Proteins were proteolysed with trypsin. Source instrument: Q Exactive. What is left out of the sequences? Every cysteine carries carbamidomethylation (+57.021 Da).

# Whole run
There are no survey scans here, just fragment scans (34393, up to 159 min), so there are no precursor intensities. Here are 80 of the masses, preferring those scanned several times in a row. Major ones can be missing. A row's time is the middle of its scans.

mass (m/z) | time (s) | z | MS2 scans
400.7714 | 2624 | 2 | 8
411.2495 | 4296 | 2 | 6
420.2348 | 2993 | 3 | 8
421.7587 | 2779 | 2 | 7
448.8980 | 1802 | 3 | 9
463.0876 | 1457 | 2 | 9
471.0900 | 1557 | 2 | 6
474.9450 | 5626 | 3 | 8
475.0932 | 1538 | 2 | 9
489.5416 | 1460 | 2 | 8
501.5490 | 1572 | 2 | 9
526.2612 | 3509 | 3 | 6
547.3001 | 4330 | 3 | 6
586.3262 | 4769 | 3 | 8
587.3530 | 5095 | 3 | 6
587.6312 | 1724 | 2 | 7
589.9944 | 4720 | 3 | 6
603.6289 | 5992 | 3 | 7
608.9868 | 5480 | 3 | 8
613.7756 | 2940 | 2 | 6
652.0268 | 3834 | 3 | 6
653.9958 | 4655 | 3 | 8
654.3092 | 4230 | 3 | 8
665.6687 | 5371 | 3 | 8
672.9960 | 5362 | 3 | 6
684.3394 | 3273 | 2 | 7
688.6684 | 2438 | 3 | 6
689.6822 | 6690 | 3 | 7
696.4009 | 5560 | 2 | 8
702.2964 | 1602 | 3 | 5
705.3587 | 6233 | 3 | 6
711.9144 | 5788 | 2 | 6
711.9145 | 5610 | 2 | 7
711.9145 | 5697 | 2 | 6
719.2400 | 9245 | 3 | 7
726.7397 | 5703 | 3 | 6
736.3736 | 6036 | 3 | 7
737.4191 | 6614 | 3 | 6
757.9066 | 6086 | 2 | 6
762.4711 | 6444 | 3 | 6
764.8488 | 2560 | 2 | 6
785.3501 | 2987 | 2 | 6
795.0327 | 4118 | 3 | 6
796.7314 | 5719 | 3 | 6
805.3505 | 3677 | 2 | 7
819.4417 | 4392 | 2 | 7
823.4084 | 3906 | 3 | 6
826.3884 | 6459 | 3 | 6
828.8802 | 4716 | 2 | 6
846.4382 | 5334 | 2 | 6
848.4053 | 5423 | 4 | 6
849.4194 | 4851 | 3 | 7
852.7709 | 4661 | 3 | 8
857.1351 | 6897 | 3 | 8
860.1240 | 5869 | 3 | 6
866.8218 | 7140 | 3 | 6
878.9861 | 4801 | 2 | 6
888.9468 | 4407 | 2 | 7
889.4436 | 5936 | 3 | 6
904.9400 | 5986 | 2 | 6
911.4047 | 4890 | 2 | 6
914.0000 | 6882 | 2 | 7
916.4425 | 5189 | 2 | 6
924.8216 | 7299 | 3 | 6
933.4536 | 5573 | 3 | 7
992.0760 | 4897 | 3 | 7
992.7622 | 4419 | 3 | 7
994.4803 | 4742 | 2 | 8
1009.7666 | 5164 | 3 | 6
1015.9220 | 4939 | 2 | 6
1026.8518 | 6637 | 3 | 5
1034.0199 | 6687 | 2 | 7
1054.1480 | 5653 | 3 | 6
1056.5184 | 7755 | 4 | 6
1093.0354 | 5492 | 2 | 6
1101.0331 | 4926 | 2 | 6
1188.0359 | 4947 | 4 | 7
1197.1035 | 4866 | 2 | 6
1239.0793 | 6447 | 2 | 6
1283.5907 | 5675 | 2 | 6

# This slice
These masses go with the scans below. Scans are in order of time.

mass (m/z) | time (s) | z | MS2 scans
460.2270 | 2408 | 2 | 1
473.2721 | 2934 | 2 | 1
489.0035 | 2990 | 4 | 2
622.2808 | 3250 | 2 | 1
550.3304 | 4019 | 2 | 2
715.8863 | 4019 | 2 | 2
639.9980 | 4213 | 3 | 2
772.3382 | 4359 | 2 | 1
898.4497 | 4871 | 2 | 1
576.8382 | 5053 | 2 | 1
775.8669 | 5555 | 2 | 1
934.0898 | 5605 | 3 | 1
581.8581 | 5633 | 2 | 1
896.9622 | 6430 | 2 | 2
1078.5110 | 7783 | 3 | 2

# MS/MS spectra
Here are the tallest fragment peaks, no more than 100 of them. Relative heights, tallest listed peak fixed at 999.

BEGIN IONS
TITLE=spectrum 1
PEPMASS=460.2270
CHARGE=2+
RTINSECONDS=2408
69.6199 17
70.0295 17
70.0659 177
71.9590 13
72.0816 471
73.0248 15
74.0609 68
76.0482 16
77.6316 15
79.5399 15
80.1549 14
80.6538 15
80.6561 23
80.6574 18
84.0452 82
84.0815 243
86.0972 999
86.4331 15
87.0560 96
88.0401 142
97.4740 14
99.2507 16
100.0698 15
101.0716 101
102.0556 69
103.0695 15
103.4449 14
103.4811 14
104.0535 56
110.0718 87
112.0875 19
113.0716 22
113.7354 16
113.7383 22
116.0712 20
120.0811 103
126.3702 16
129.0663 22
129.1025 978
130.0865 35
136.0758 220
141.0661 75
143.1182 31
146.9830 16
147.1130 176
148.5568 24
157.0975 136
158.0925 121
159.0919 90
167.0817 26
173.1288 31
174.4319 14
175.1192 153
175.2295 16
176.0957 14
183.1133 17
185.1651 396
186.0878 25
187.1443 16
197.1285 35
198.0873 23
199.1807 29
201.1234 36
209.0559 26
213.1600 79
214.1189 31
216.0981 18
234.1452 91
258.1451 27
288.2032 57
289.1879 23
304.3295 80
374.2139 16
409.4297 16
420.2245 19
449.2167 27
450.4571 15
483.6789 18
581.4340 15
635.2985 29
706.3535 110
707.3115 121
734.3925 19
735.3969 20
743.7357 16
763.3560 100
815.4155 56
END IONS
Assignments: {"V immonium": 72.0816, "K-NH3 immonium": 84.0815, "a2": 129.1025, "y1-NH3": 130.0865, "y1": 147.1130, "b2": 157.0975, "W immonium": 159.0919, "y2-NH3": 201.1234, "b3": 214.1189, "y3": 289.1879, "y4": 449.2167, "y5": 635.2985, "y7": 763.3560}
Call: GVGAWCAAK (confident, 98%)

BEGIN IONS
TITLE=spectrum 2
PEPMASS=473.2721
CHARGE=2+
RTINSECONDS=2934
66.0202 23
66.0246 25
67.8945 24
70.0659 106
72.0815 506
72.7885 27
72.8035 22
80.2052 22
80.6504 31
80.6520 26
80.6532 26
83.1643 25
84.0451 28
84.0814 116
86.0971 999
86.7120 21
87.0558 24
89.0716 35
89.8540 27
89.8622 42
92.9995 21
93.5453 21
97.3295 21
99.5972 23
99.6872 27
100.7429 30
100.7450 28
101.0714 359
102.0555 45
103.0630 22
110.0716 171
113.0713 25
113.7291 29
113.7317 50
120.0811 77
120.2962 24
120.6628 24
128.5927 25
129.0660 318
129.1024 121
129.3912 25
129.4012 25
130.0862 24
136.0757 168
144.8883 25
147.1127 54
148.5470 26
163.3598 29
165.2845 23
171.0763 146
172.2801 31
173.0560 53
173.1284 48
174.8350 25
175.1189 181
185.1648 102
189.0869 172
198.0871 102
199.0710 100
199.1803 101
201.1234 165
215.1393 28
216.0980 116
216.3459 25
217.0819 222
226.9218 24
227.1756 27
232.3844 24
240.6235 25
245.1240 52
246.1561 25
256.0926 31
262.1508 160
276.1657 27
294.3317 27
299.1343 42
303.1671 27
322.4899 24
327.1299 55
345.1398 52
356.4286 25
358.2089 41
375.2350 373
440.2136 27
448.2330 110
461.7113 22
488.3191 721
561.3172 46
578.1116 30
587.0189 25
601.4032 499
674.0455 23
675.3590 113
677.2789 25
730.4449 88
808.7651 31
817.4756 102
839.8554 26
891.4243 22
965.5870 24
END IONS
Assignments: {"E-H2O immonium": 84.0451, "L/I immonium": 86.0971, "a2": 101.0714, "E immonium": 102.0555, "b2": 129.0660, "int(LS-CO)": 173.1284, "y1": 175.1189, "int(SE-CO)": 189.0869, "b3-H2O": 198.0871, "int(SE-H2O)": 199.0710, "int(II-CO)": 199.1803, "int(LS)": 201.1234, "b3": 216.0980, "int(SE)": 217.0819, "int(II)": 227.1756, "y2-NH3": 245.1240, "y2": 262.1508, "b4-H2O": 327.1299, "b4": 345.1398, "y3-NH3": 358.2089, "y3": 375.2350, "b5-H2O": 440.2136, "y4": 488.3191, "y5": 601.4032, "y6": 730.4449, "y7": 817.4756}
Call: GASEIILSR (confident, 99%)

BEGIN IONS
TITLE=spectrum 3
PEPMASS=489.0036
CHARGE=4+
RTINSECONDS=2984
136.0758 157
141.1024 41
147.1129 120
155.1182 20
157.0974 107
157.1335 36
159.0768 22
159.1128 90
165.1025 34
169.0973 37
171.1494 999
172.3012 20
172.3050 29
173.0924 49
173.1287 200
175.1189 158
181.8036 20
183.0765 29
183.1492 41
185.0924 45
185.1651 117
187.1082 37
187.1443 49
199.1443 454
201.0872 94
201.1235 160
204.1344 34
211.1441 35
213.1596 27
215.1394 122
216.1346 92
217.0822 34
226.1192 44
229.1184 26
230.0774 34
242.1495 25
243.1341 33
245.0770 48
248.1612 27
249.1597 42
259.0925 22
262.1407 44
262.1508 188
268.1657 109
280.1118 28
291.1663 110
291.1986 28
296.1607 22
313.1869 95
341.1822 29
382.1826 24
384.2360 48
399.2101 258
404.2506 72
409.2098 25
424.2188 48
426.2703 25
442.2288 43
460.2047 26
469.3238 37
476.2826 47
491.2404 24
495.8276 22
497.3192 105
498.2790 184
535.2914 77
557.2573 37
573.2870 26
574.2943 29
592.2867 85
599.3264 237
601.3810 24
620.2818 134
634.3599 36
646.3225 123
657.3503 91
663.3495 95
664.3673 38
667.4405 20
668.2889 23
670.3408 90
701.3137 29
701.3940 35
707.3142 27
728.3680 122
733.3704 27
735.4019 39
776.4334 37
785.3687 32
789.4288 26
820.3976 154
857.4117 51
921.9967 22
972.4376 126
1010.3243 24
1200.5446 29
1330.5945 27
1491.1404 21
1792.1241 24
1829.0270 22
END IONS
Assignments: {"a2": 171.1494, "y1": 175.1189, "b2": 199.1443, "y2": 262.1508, "int(PSK)": 313.1869, "y3-NH3": 382.1826, "y3": 399.2101, "int(LPSK)": 426.2703, "int(PSKE)": 442.2288, "int(SKED)": 460.2047, "y4": 498.2790, "int(PSKED)": 557.2573, "y5": 599.3264, "int(PSKEDI)": 670.3408, "y6": 728.3680, "y7": 857.4117, "y8": 972.4376, "y10": 1200.5446}
Call: VVLPSKEDIDEETVHSR (confident, 99%)

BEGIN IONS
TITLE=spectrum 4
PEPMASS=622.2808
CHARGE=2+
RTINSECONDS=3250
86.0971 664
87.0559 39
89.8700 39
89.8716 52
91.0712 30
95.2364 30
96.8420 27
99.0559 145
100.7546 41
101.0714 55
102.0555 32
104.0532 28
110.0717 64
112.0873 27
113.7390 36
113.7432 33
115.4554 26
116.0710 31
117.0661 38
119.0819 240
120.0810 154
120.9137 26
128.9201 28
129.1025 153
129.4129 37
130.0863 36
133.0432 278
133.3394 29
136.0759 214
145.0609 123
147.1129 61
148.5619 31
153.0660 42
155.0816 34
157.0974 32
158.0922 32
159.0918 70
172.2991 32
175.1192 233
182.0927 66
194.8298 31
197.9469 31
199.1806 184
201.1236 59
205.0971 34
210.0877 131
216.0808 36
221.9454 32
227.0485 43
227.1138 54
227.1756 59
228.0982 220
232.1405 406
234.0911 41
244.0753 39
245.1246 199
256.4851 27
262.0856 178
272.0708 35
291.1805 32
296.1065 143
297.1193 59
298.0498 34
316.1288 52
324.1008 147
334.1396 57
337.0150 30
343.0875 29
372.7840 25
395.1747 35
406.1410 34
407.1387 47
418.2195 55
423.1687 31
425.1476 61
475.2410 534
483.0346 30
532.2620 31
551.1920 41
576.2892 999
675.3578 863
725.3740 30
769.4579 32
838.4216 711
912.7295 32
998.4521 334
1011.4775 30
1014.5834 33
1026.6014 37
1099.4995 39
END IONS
Assignments: {"R-NH3 immonium": 112.0873, "a2": 117.0661, "C(cam) immonium": 133.0432, "Y immonium": 136.0759, "b2": 145.0609, "y1-NH3": 158.0922, "W immonium": 159.0918, "y1": 175.1192, "int(VT)": 201.1236, "b3-H2O": 228.0982, "y2": 232.1405, "int(TC-CO)": 234.0911, "int(TC-H2O)": 244.0753, "int(TC)": 262.0856, "int(CY-CO)": 296.1065, "int(CY)": 324.1008, "b4": 406.1410, "int(TCY-H2O)": 407.1387, "y3": 418.2195, "int(CYV)": 423.1687, "int(TCY)": 425.1476, "y4": 475.2410, "b5-H2O": 551.1920, "y5": 576.2892, "y6": 675.3578, "y7": 838.4216, "y8": 998.4521, "y9": 1099.4995}
Call: GSTCYVTGWGR (confident, 99%)

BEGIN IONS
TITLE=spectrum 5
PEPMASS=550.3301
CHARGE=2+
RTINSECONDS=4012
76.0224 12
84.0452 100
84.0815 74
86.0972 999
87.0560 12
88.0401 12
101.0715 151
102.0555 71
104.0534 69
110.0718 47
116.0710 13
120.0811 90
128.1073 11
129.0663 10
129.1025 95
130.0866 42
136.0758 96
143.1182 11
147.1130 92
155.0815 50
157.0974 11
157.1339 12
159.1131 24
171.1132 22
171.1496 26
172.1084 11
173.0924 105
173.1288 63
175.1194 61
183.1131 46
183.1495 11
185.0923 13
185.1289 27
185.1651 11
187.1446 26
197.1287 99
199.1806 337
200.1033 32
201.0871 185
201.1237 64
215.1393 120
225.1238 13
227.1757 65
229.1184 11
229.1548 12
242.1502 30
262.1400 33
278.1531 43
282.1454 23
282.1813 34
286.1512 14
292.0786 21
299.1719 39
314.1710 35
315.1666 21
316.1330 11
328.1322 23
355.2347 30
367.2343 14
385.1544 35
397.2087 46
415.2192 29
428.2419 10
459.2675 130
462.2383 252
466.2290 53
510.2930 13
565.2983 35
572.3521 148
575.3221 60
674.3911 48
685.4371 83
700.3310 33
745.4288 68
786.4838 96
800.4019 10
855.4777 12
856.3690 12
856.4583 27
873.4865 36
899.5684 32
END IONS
Assignments: {"Q-NH3 immonium": 84.0452, "K-NH3 immonium": 84.0815, "L/I immonium": 86.0972, "Q immonium": 101.0715, "M immonium": 104.0534, "y1-H2O": 129.1025, "y1-NH3": 130.0866, "int(AV-CO)": 143.1182, "y1": 147.1130, "int(PS-CO)": 157.0974, "int(AV)": 171.1132, "int(QA-CO)": 172.1084, "int(PS)": 185.0923, "a2": 199.1806, "int(QA)": 200.1033, "b2": 227.1757, "int(IQ)": 242.1502, "y2": 278.1531, "int(QAV)": 299.1719, "int(PSM)": 316.1330, "b3": 355.2347, "y8-H2O(2+)": 428.2419, "y4": 462.2383, "y5": 575.3221, "y6": 674.3911, "y7": 745.4288, "y8-H2O": 855.4777, "y8-NH3": 856.4583, "y8": 873.4865}
Call: LIQAVLPSMK (confident, 99%)

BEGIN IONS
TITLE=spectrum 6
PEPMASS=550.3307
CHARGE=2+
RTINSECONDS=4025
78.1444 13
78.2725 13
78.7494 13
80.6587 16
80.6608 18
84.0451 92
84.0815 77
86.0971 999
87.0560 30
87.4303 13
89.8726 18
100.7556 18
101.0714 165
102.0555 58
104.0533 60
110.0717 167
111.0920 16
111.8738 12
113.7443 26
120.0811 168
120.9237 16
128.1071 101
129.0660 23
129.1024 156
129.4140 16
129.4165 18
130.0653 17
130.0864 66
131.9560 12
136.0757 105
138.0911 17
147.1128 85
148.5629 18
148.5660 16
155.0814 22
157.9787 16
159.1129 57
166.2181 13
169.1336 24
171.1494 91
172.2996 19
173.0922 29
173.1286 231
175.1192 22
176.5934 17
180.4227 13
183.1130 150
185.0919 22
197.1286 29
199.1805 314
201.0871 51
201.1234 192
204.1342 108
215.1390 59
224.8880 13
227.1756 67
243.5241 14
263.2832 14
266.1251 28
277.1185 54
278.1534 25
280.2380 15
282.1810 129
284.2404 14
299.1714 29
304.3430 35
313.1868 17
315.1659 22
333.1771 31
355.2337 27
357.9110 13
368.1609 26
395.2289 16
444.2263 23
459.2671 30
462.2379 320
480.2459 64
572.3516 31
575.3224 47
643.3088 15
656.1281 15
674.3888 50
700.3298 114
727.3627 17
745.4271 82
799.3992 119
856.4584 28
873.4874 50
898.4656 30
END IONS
Same precursor as scan 5 and at about the same time. The peaks in common include scan 5's b3, y1, y2, y4, y5, y6, y7 and y8.
Assignments: {"Q-NH3 immonium": 84.0451, "K-NH3 immonium": 84.0815, "L/I immonium": 86.0971, "Q immonium": 101.0714, "M immonium": 104.0533, "y1-H2O": 129.1024, "y1-NH3": 130.0864, "y1": 147.1128, "a2": 199.1805, "b2": 227.1756, "y2": 278.1534, "int(QAV)": 299.1714, "int(IQA)": 313.1868, "b3": 355.2337, "y4-H2O": 444.2263, "y4": 462.2379, "y5": 575.3224, "y6": 674.3888, "y7": 745.4271, "y8-NH3": 856.4584, "y8": 873.4874}
Call: LIQAVLPSMK (confident, 99%)

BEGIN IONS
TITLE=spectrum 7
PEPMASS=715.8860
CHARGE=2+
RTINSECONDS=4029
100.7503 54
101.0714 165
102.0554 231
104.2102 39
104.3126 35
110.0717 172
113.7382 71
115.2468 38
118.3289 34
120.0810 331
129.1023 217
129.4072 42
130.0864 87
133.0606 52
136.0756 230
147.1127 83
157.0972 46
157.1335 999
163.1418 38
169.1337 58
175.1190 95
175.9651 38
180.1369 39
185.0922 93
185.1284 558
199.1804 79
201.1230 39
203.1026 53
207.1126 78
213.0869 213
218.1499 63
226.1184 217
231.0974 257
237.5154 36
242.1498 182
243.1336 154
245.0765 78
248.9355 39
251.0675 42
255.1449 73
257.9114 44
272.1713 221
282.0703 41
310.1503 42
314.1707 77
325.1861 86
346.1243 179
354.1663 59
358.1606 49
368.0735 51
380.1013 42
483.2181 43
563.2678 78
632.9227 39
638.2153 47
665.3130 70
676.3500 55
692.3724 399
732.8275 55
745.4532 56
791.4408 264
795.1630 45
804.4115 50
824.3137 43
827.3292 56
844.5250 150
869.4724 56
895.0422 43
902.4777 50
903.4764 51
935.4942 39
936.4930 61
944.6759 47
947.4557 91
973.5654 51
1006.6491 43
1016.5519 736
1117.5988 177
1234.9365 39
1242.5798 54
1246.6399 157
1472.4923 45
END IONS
Assignments: {"Q immonium": 101.0714, "E immonium": 102.0554, "int(VG-CO)": 129.1023, "Y immonium": 136.0756, "int(VG)": 157.0972, "a2": 157.1335, "y1": 175.1190, "b2": 185.1284, "int(ET-CO)": 203.1026, "int(ET-H2O)": 213.0869, "int(PQ)": 226.1184, "int(ET)": 231.0974, "int(IE)": 243.1336, "y2-NH3": 255.1449, "y2": 272.1713, "b3": 314.1707, "int(PQV)": 325.1861, "y6": 692.3724, "y7": 791.4408, "y8-NH3": 902.4777, "y8-NH3+i": 903.4764, "y9": 1016.5519, "y10": 1117.5988, "y11": 1246.6399}
Call: AIETPQVGSYIPR (confident, 99%)

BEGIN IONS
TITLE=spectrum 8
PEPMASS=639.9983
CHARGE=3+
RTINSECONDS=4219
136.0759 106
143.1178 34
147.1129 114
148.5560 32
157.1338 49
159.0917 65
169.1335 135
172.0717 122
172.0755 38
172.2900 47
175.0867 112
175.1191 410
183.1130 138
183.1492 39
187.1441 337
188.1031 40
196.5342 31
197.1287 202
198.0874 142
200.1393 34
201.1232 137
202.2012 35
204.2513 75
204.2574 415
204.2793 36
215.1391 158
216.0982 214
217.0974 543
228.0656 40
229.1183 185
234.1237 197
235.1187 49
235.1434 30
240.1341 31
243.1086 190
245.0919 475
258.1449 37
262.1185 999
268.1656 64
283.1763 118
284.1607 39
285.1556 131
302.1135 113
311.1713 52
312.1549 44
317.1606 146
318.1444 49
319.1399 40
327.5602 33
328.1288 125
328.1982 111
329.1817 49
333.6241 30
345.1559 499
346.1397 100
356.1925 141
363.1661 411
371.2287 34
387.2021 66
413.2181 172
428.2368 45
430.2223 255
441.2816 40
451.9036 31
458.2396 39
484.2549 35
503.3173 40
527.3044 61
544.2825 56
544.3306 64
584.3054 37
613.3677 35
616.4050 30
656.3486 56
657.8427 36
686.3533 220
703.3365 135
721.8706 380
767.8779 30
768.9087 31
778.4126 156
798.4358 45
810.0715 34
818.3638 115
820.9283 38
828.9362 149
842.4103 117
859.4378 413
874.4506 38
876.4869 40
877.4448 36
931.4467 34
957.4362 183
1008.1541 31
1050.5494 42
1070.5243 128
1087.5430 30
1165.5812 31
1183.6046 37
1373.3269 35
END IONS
Assignments: {"int(GN)": 172.0717, "y1": 175.1191, "int(TL-CO)": 187.1441, "int(NT-CO)": 188.1031, "int(TL-H2O)": 197.1287, "int(NT-H2O)": 198.0874, "int(LD-CO)": 201.1232, "int(TL)": 215.1391, "int(NT)": 216.0982, "int(LD)": 229.1183, "a2": 234.1237, "int(AGN)": 243.1086, "b2-NH3": 245.0919, "b2": 262.1185, "int(GNL)": 285.1556, "int(NTL-H2O)": 311.1713, "int(NTL)": 329.1817, "b3-H2O": 345.1559, "b3-NH3": 346.1397, "int(LAGN)": 356.1925, "b3": 363.1661, "y3-NH3": 428.2368, "y7(2+)": 430.2223, "b4-H2O": 458.2396, "y4-NH3": 527.3044, "y9(2+)": 544.2825, "y4": 544.3306, "y5-NH3": 656.3486, "y11(2+)": 657.8427, "y12(2+)": 686.3533, "y13(2+)": 721.8706, "y14(2+)": 778.4126, "y15(2+)": 828.9362, "y7-NH3": 842.4103, "y7": 859.4378, "y16-NH3(2+)": 877.4448, "y8-NH3": 957.4362, "y9-NH3": 1070.5243, "y9": 1087.5430, "y10-NH3": 1183.6046}
Call: FNTLAGNLLDGEEVNRR (confident, 99%)

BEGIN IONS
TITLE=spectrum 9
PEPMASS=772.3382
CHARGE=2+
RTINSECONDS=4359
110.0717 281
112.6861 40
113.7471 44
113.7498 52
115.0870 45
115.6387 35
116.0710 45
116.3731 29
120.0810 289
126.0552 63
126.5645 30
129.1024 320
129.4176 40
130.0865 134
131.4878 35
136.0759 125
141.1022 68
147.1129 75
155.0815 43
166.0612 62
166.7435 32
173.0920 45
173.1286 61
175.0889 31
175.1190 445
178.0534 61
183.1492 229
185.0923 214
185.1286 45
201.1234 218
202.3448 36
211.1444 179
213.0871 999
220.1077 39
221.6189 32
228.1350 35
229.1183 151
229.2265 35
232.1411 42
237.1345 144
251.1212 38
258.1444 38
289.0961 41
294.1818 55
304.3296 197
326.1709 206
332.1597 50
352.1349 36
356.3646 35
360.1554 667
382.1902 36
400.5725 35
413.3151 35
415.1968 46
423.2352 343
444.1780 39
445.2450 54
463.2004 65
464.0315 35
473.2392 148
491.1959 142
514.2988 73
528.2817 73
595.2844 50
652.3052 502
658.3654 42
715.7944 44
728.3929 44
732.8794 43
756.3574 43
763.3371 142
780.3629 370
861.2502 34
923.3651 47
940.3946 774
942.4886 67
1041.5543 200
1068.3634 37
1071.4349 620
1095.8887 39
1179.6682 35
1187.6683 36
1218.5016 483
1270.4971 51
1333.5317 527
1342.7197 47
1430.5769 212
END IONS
Assignments: {"F immonium": 120.0810, "y1": 175.1190, "a2": 183.1492, "int(PD-CO)": 185.0923, "b2": 211.1444, "int(PD)": 213.0871, "int(CQ)": 289.0961, "b3": 326.1709, "int(PDF)": 360.1554, "y3": 423.2352, "a4": 445.2450, "b4": 473.2392, "int(PDFM)": 491.1959, "y5": 595.2844, "y6": 652.3052, "y12(2+)": 715.7944, "precursor-H2O(2+)": 763.3371, "y7": 780.3629, "y8-NH3": 923.3651, "y8": 940.3946, "y9": 1071.4349, "y10": 1218.5016, "y11": 1333.5317, "y12": 1430.5769}
Call: IPDFMCQGGDFTR (confident, 99%)

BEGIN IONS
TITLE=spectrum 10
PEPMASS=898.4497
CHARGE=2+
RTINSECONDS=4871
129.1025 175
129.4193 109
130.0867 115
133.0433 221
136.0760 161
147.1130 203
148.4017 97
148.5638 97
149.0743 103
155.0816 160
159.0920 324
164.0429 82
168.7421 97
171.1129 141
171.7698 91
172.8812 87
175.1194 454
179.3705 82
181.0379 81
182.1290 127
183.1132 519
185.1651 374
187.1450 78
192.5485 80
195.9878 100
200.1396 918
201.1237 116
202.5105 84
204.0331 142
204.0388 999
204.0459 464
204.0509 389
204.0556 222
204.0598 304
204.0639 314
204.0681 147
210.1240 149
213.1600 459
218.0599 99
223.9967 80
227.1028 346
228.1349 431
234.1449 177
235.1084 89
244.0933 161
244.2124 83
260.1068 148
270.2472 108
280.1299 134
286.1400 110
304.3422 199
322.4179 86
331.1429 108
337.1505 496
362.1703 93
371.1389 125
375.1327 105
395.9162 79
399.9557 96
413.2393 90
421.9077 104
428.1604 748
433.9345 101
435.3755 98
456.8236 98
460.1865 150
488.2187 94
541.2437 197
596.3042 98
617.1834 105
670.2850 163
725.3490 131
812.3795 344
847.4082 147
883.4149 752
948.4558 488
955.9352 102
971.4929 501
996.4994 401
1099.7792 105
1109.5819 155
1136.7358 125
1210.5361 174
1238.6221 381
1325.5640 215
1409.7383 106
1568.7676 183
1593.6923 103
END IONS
Assignments: {"y1-H2O": 129.1025, "y1-NH3": 130.0867, "C(cam) immonium": 133.0433, "y1": 147.1130, "a2": 200.1396, "b2-H2O": 210.1240, "b2": 228.1349, "y2": 234.1449, "int(CGL)": 331.1429, "b3-NH3": 371.1389, "int(GLEL)": 413.2393, "b4-NH3": 428.1604, "int(CGLE)": 460.1865, "b5-NH3": 541.2437, "y5": 596.3042, "b6-NH3": 670.2850, "y6": 725.3490, "y7": 812.3795, "y8": 883.4149, "y9": 996.4994, "y10": 1109.5819, "y11": 1238.6221, "y14": 1568.7676}
Call: QVCGLELIASENFTSK (confident, 99%)

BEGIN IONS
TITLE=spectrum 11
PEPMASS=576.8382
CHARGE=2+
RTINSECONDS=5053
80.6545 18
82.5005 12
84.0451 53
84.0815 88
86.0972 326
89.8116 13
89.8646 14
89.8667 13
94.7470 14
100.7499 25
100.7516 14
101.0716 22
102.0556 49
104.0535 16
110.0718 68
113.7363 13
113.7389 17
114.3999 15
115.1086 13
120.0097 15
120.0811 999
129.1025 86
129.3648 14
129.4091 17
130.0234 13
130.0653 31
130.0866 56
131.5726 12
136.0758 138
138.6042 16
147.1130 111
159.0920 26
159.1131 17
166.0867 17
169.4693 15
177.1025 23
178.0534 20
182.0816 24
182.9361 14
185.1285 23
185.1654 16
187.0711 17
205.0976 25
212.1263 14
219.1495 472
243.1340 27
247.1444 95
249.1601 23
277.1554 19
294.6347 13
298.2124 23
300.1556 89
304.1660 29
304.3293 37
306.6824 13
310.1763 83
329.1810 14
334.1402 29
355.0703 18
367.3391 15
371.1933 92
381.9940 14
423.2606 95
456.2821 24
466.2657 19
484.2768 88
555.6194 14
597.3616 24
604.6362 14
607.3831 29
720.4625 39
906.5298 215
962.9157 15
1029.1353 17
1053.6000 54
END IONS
Assignments: {"E-H2O immonium": 84.0451, "K-NH3 immonium": 84.0815, "L/I immonium": 86.0972, "E immonium": 102.0556, "F immonium": 120.0811, "y1-H2O": 129.1025, "y1-NH3": 130.0866, "Y immonium": 136.0758, "y1": 147.1130, "int(FG-CO)": 177.1025, "int(LA)": 185.1285, "int(GE)": 187.0711, "int(FG)": 205.0976, "a2": 219.1495, "int(EL)": 243.1340, "b2": 247.1444, "int(LY-CO)": 249.1601, "int(LY)": 277.1554, "int(LAI)": 298.2124, "int(GEL)": 300.1556, "b3": 304.1660, "y2": 310.1763, "int(FGE)": 334.1402, "int(GELA)": 371.1933, "y3": 423.2606, "y5": 607.3831, "y6": 720.4625, "y8": 906.5298, "y9": 1053.6000}
Call: VFGELAILYK (confident, 99%)

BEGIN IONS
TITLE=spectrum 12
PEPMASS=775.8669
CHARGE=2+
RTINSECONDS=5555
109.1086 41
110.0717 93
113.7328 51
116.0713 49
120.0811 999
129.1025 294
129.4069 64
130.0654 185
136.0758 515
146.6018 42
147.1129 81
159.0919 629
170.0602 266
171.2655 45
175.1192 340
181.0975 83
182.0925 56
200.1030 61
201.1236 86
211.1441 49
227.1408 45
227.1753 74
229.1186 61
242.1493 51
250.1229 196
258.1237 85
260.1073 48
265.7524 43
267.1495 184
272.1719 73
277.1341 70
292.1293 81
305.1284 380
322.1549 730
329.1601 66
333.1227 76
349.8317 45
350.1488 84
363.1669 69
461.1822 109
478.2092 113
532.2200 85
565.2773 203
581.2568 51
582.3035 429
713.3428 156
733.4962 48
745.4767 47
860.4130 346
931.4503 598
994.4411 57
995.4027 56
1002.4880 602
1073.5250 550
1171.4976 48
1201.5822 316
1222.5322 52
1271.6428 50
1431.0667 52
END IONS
Assignments: {"F immonium": 120.0811, "Y immonium": 136.0758, "W immonium": 159.0919, "y1": 175.1192, "int(QA)": 200.1030, "int(YQ)": 292.1293, "a2": 322.1549, "b2": 350.1488, "int(YQA)": 363.1669, "b3-NH3": 461.1822, "b3": 478.2092, "b4-NH3": 532.2200, "y4-NH3": 565.2773, "y4": 582.3035, "y5": 713.3428, "y6": 860.4130, "y7": 931.4503, "y8": 1002.4880, "y9": 1073.5250, "y10": 1201.5822}
Call: WYQAAAFMPFYR (confident, 99%)

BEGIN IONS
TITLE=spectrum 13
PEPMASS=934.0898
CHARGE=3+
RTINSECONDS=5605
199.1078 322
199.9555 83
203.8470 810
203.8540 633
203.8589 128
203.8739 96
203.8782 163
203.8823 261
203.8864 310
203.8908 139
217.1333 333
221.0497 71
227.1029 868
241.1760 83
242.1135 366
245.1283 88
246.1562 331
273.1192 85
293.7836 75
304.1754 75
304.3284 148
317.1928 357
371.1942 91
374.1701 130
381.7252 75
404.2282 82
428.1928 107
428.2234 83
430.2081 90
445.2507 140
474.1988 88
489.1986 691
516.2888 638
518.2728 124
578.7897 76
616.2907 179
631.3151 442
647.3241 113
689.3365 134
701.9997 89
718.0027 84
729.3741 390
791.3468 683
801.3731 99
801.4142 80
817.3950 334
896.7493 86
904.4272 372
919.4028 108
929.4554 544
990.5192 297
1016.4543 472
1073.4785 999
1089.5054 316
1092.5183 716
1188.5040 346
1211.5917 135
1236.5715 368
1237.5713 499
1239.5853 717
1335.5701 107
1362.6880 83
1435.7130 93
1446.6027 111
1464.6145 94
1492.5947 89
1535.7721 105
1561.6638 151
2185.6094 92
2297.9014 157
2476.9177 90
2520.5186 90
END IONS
Assignments: {"int(PE-CO)": 199.1078, "int(PE)": 227.1029, "b2": 245.1283, "y2": 246.1562, "y3": 317.1928, "int(FPE)": 374.1701, "y4-NH3": 428.2234, "y4": 445.2507, "int(PEFD)": 489.1986, "y5": 516.2888, "b5": 616.2907, "y6": 631.3151, "b6": 729.3741, "y7": 791.3468, "y8": 919.4028, "b8": 929.4554, "y9": 1016.4543, "y10": 1073.4785, "b9": 1092.5183, "y11": 1188.5040, "a10": 1211.5917, "b10": 1239.5853, "y12": 1335.5701, "y13-H2O": 1446.6027, "y13": 1464.6145, "y14": 1561.6638}
Call: IMFSHLAEYFPEFDGPQCDAQAAR (confident, 99%)
Probably co-isolated: SGPFGQIFRPDNFVFGQSGAGNNWAK, charge 3, m/z 933.45; its peaks: b3 242.1135, y3 404.2282, y4 518.2728, y6 689.3365, y8 817.3950, y9 904.4272, b9 990.5192, y11 1089.5054, y12 1236.5715

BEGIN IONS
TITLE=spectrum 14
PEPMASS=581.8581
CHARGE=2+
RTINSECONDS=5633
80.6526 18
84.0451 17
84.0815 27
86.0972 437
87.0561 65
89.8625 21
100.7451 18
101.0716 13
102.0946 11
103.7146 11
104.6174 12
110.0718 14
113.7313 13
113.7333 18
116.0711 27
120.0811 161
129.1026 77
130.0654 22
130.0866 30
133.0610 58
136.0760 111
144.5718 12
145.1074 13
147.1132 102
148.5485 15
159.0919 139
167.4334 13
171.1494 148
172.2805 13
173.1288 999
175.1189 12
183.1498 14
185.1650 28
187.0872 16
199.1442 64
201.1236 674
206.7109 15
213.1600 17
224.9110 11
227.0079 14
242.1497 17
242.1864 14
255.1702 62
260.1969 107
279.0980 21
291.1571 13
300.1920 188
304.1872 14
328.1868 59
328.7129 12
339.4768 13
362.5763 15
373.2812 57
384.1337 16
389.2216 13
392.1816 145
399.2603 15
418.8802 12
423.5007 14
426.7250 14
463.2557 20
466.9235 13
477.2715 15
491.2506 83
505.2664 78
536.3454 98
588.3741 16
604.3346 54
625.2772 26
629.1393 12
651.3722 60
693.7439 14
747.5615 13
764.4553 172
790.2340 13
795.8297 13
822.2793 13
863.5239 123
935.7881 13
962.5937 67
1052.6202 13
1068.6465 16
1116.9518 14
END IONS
Assignments: {"K-NH3 immonium": 84.0815, "L/I immonium": 86.0972, "y1-H2O": 129.1026, "y1-NH3": 130.0866, "Y immonium": 136.0760, "y1": 147.1132, "int(VV-CO)": 171.1494, "a2": 173.1288, "int(LV-CO)": 185.1650, "int(VV)": 199.1442, "b2": 201.1236, "int(LV)": 213.1600, "y2-H2O": 242.1864, "y2": 260.1969, "int(DY)": 279.0980, "b3": 300.1920, "int(VLD)": 328.1868, "y3": 373.2812, "int(LDY)": 392.1816, "b4": 399.2603, "int(VLDY)": 491.2506, "int(LDYI)": 505.2664, "y4": 536.3454, "y5": 651.3722, "y6": 764.4553, "y7": 863.5239, "y8": 962.5937}
Call: SLVVLDYIIK (confident, 99%)

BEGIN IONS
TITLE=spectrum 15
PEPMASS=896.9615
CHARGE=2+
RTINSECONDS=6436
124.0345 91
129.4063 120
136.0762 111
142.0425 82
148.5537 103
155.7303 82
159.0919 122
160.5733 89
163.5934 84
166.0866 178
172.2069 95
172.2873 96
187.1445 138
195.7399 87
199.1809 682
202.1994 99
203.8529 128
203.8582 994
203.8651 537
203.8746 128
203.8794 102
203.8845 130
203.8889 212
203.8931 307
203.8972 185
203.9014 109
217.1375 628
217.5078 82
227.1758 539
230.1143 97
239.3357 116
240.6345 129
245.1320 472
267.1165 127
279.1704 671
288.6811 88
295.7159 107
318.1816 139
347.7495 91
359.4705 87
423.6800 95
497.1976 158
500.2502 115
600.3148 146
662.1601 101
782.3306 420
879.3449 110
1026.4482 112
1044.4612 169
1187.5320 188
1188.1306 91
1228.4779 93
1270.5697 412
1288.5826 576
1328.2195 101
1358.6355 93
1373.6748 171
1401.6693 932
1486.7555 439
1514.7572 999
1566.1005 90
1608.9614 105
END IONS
Assignments: {"y1": 166.0866, "a2": 217.1375, "b2": 245.1320, "y2": 279.1704, "b10": 1187.5320, "b11-H2O": 1270.5697, "b11": 1288.5826, "a12": 1373.6748, "b12": 1401.6693, "a13": 1486.7555, "b13": 1514.7572}
Call: MLNEDELRDATLLIF (probable, 90%)

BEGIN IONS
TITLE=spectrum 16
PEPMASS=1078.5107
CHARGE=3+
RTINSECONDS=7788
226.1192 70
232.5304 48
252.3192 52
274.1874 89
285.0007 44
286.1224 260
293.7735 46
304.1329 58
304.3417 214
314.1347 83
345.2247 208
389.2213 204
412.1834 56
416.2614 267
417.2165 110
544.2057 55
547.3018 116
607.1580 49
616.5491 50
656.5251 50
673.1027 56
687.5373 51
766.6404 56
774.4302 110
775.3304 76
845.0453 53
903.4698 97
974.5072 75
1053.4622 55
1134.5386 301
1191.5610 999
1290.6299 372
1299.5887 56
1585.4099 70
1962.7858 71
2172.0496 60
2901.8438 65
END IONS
Assignments: {"int(PQ)": 226.1192, "y2": 274.1874, "b3-H2O": 286.1224, "b3": 304.1329, "y3": 345.2247, "a4": 389.2213, "int(DPQA)": 412.1834, "y4": 416.2614, "b4": 417.2165, "y5": 547.3018, "y7": 774.4302, "b8": 775.3304, "y8": 903.4698, "y9": 974.5072, "b11-H2O": 1053.4622, "y10": 1134.5386, "y11": 1191.5610, "y12": 1290.6299, "b13": 1299.5887}
Call: ATMIGADDPQADLEATETLVGCAENLMAAVR (probable, 90%)

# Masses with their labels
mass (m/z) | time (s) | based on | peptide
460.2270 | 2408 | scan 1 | GVGAWCAAK
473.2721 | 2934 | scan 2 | GASEIILSR
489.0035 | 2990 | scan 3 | VVLPSKEDIDEETVHSR
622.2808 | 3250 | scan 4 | GSTCYVTGWGR
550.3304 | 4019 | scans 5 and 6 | LIQAVLPSMK
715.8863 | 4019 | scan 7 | AIETPQVGSYIPR
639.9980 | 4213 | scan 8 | FNTLAGNLLDGEEVNRR
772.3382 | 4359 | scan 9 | IPDFMCQGGDFTR
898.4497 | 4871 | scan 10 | QVCGLELIASENFTSK
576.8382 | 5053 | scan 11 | VFGELAILYK
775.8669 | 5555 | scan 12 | WYQAAAFMPFYR
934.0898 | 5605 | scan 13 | IMFSHLAEYFPEFDGPQCDAQAAR
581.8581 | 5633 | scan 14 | SLVVLDYIIK
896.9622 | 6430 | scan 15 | MLNEDELRDATLLIF
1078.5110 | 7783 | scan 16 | ATMIGADDPQADLEATETLVGCAENLMAAVR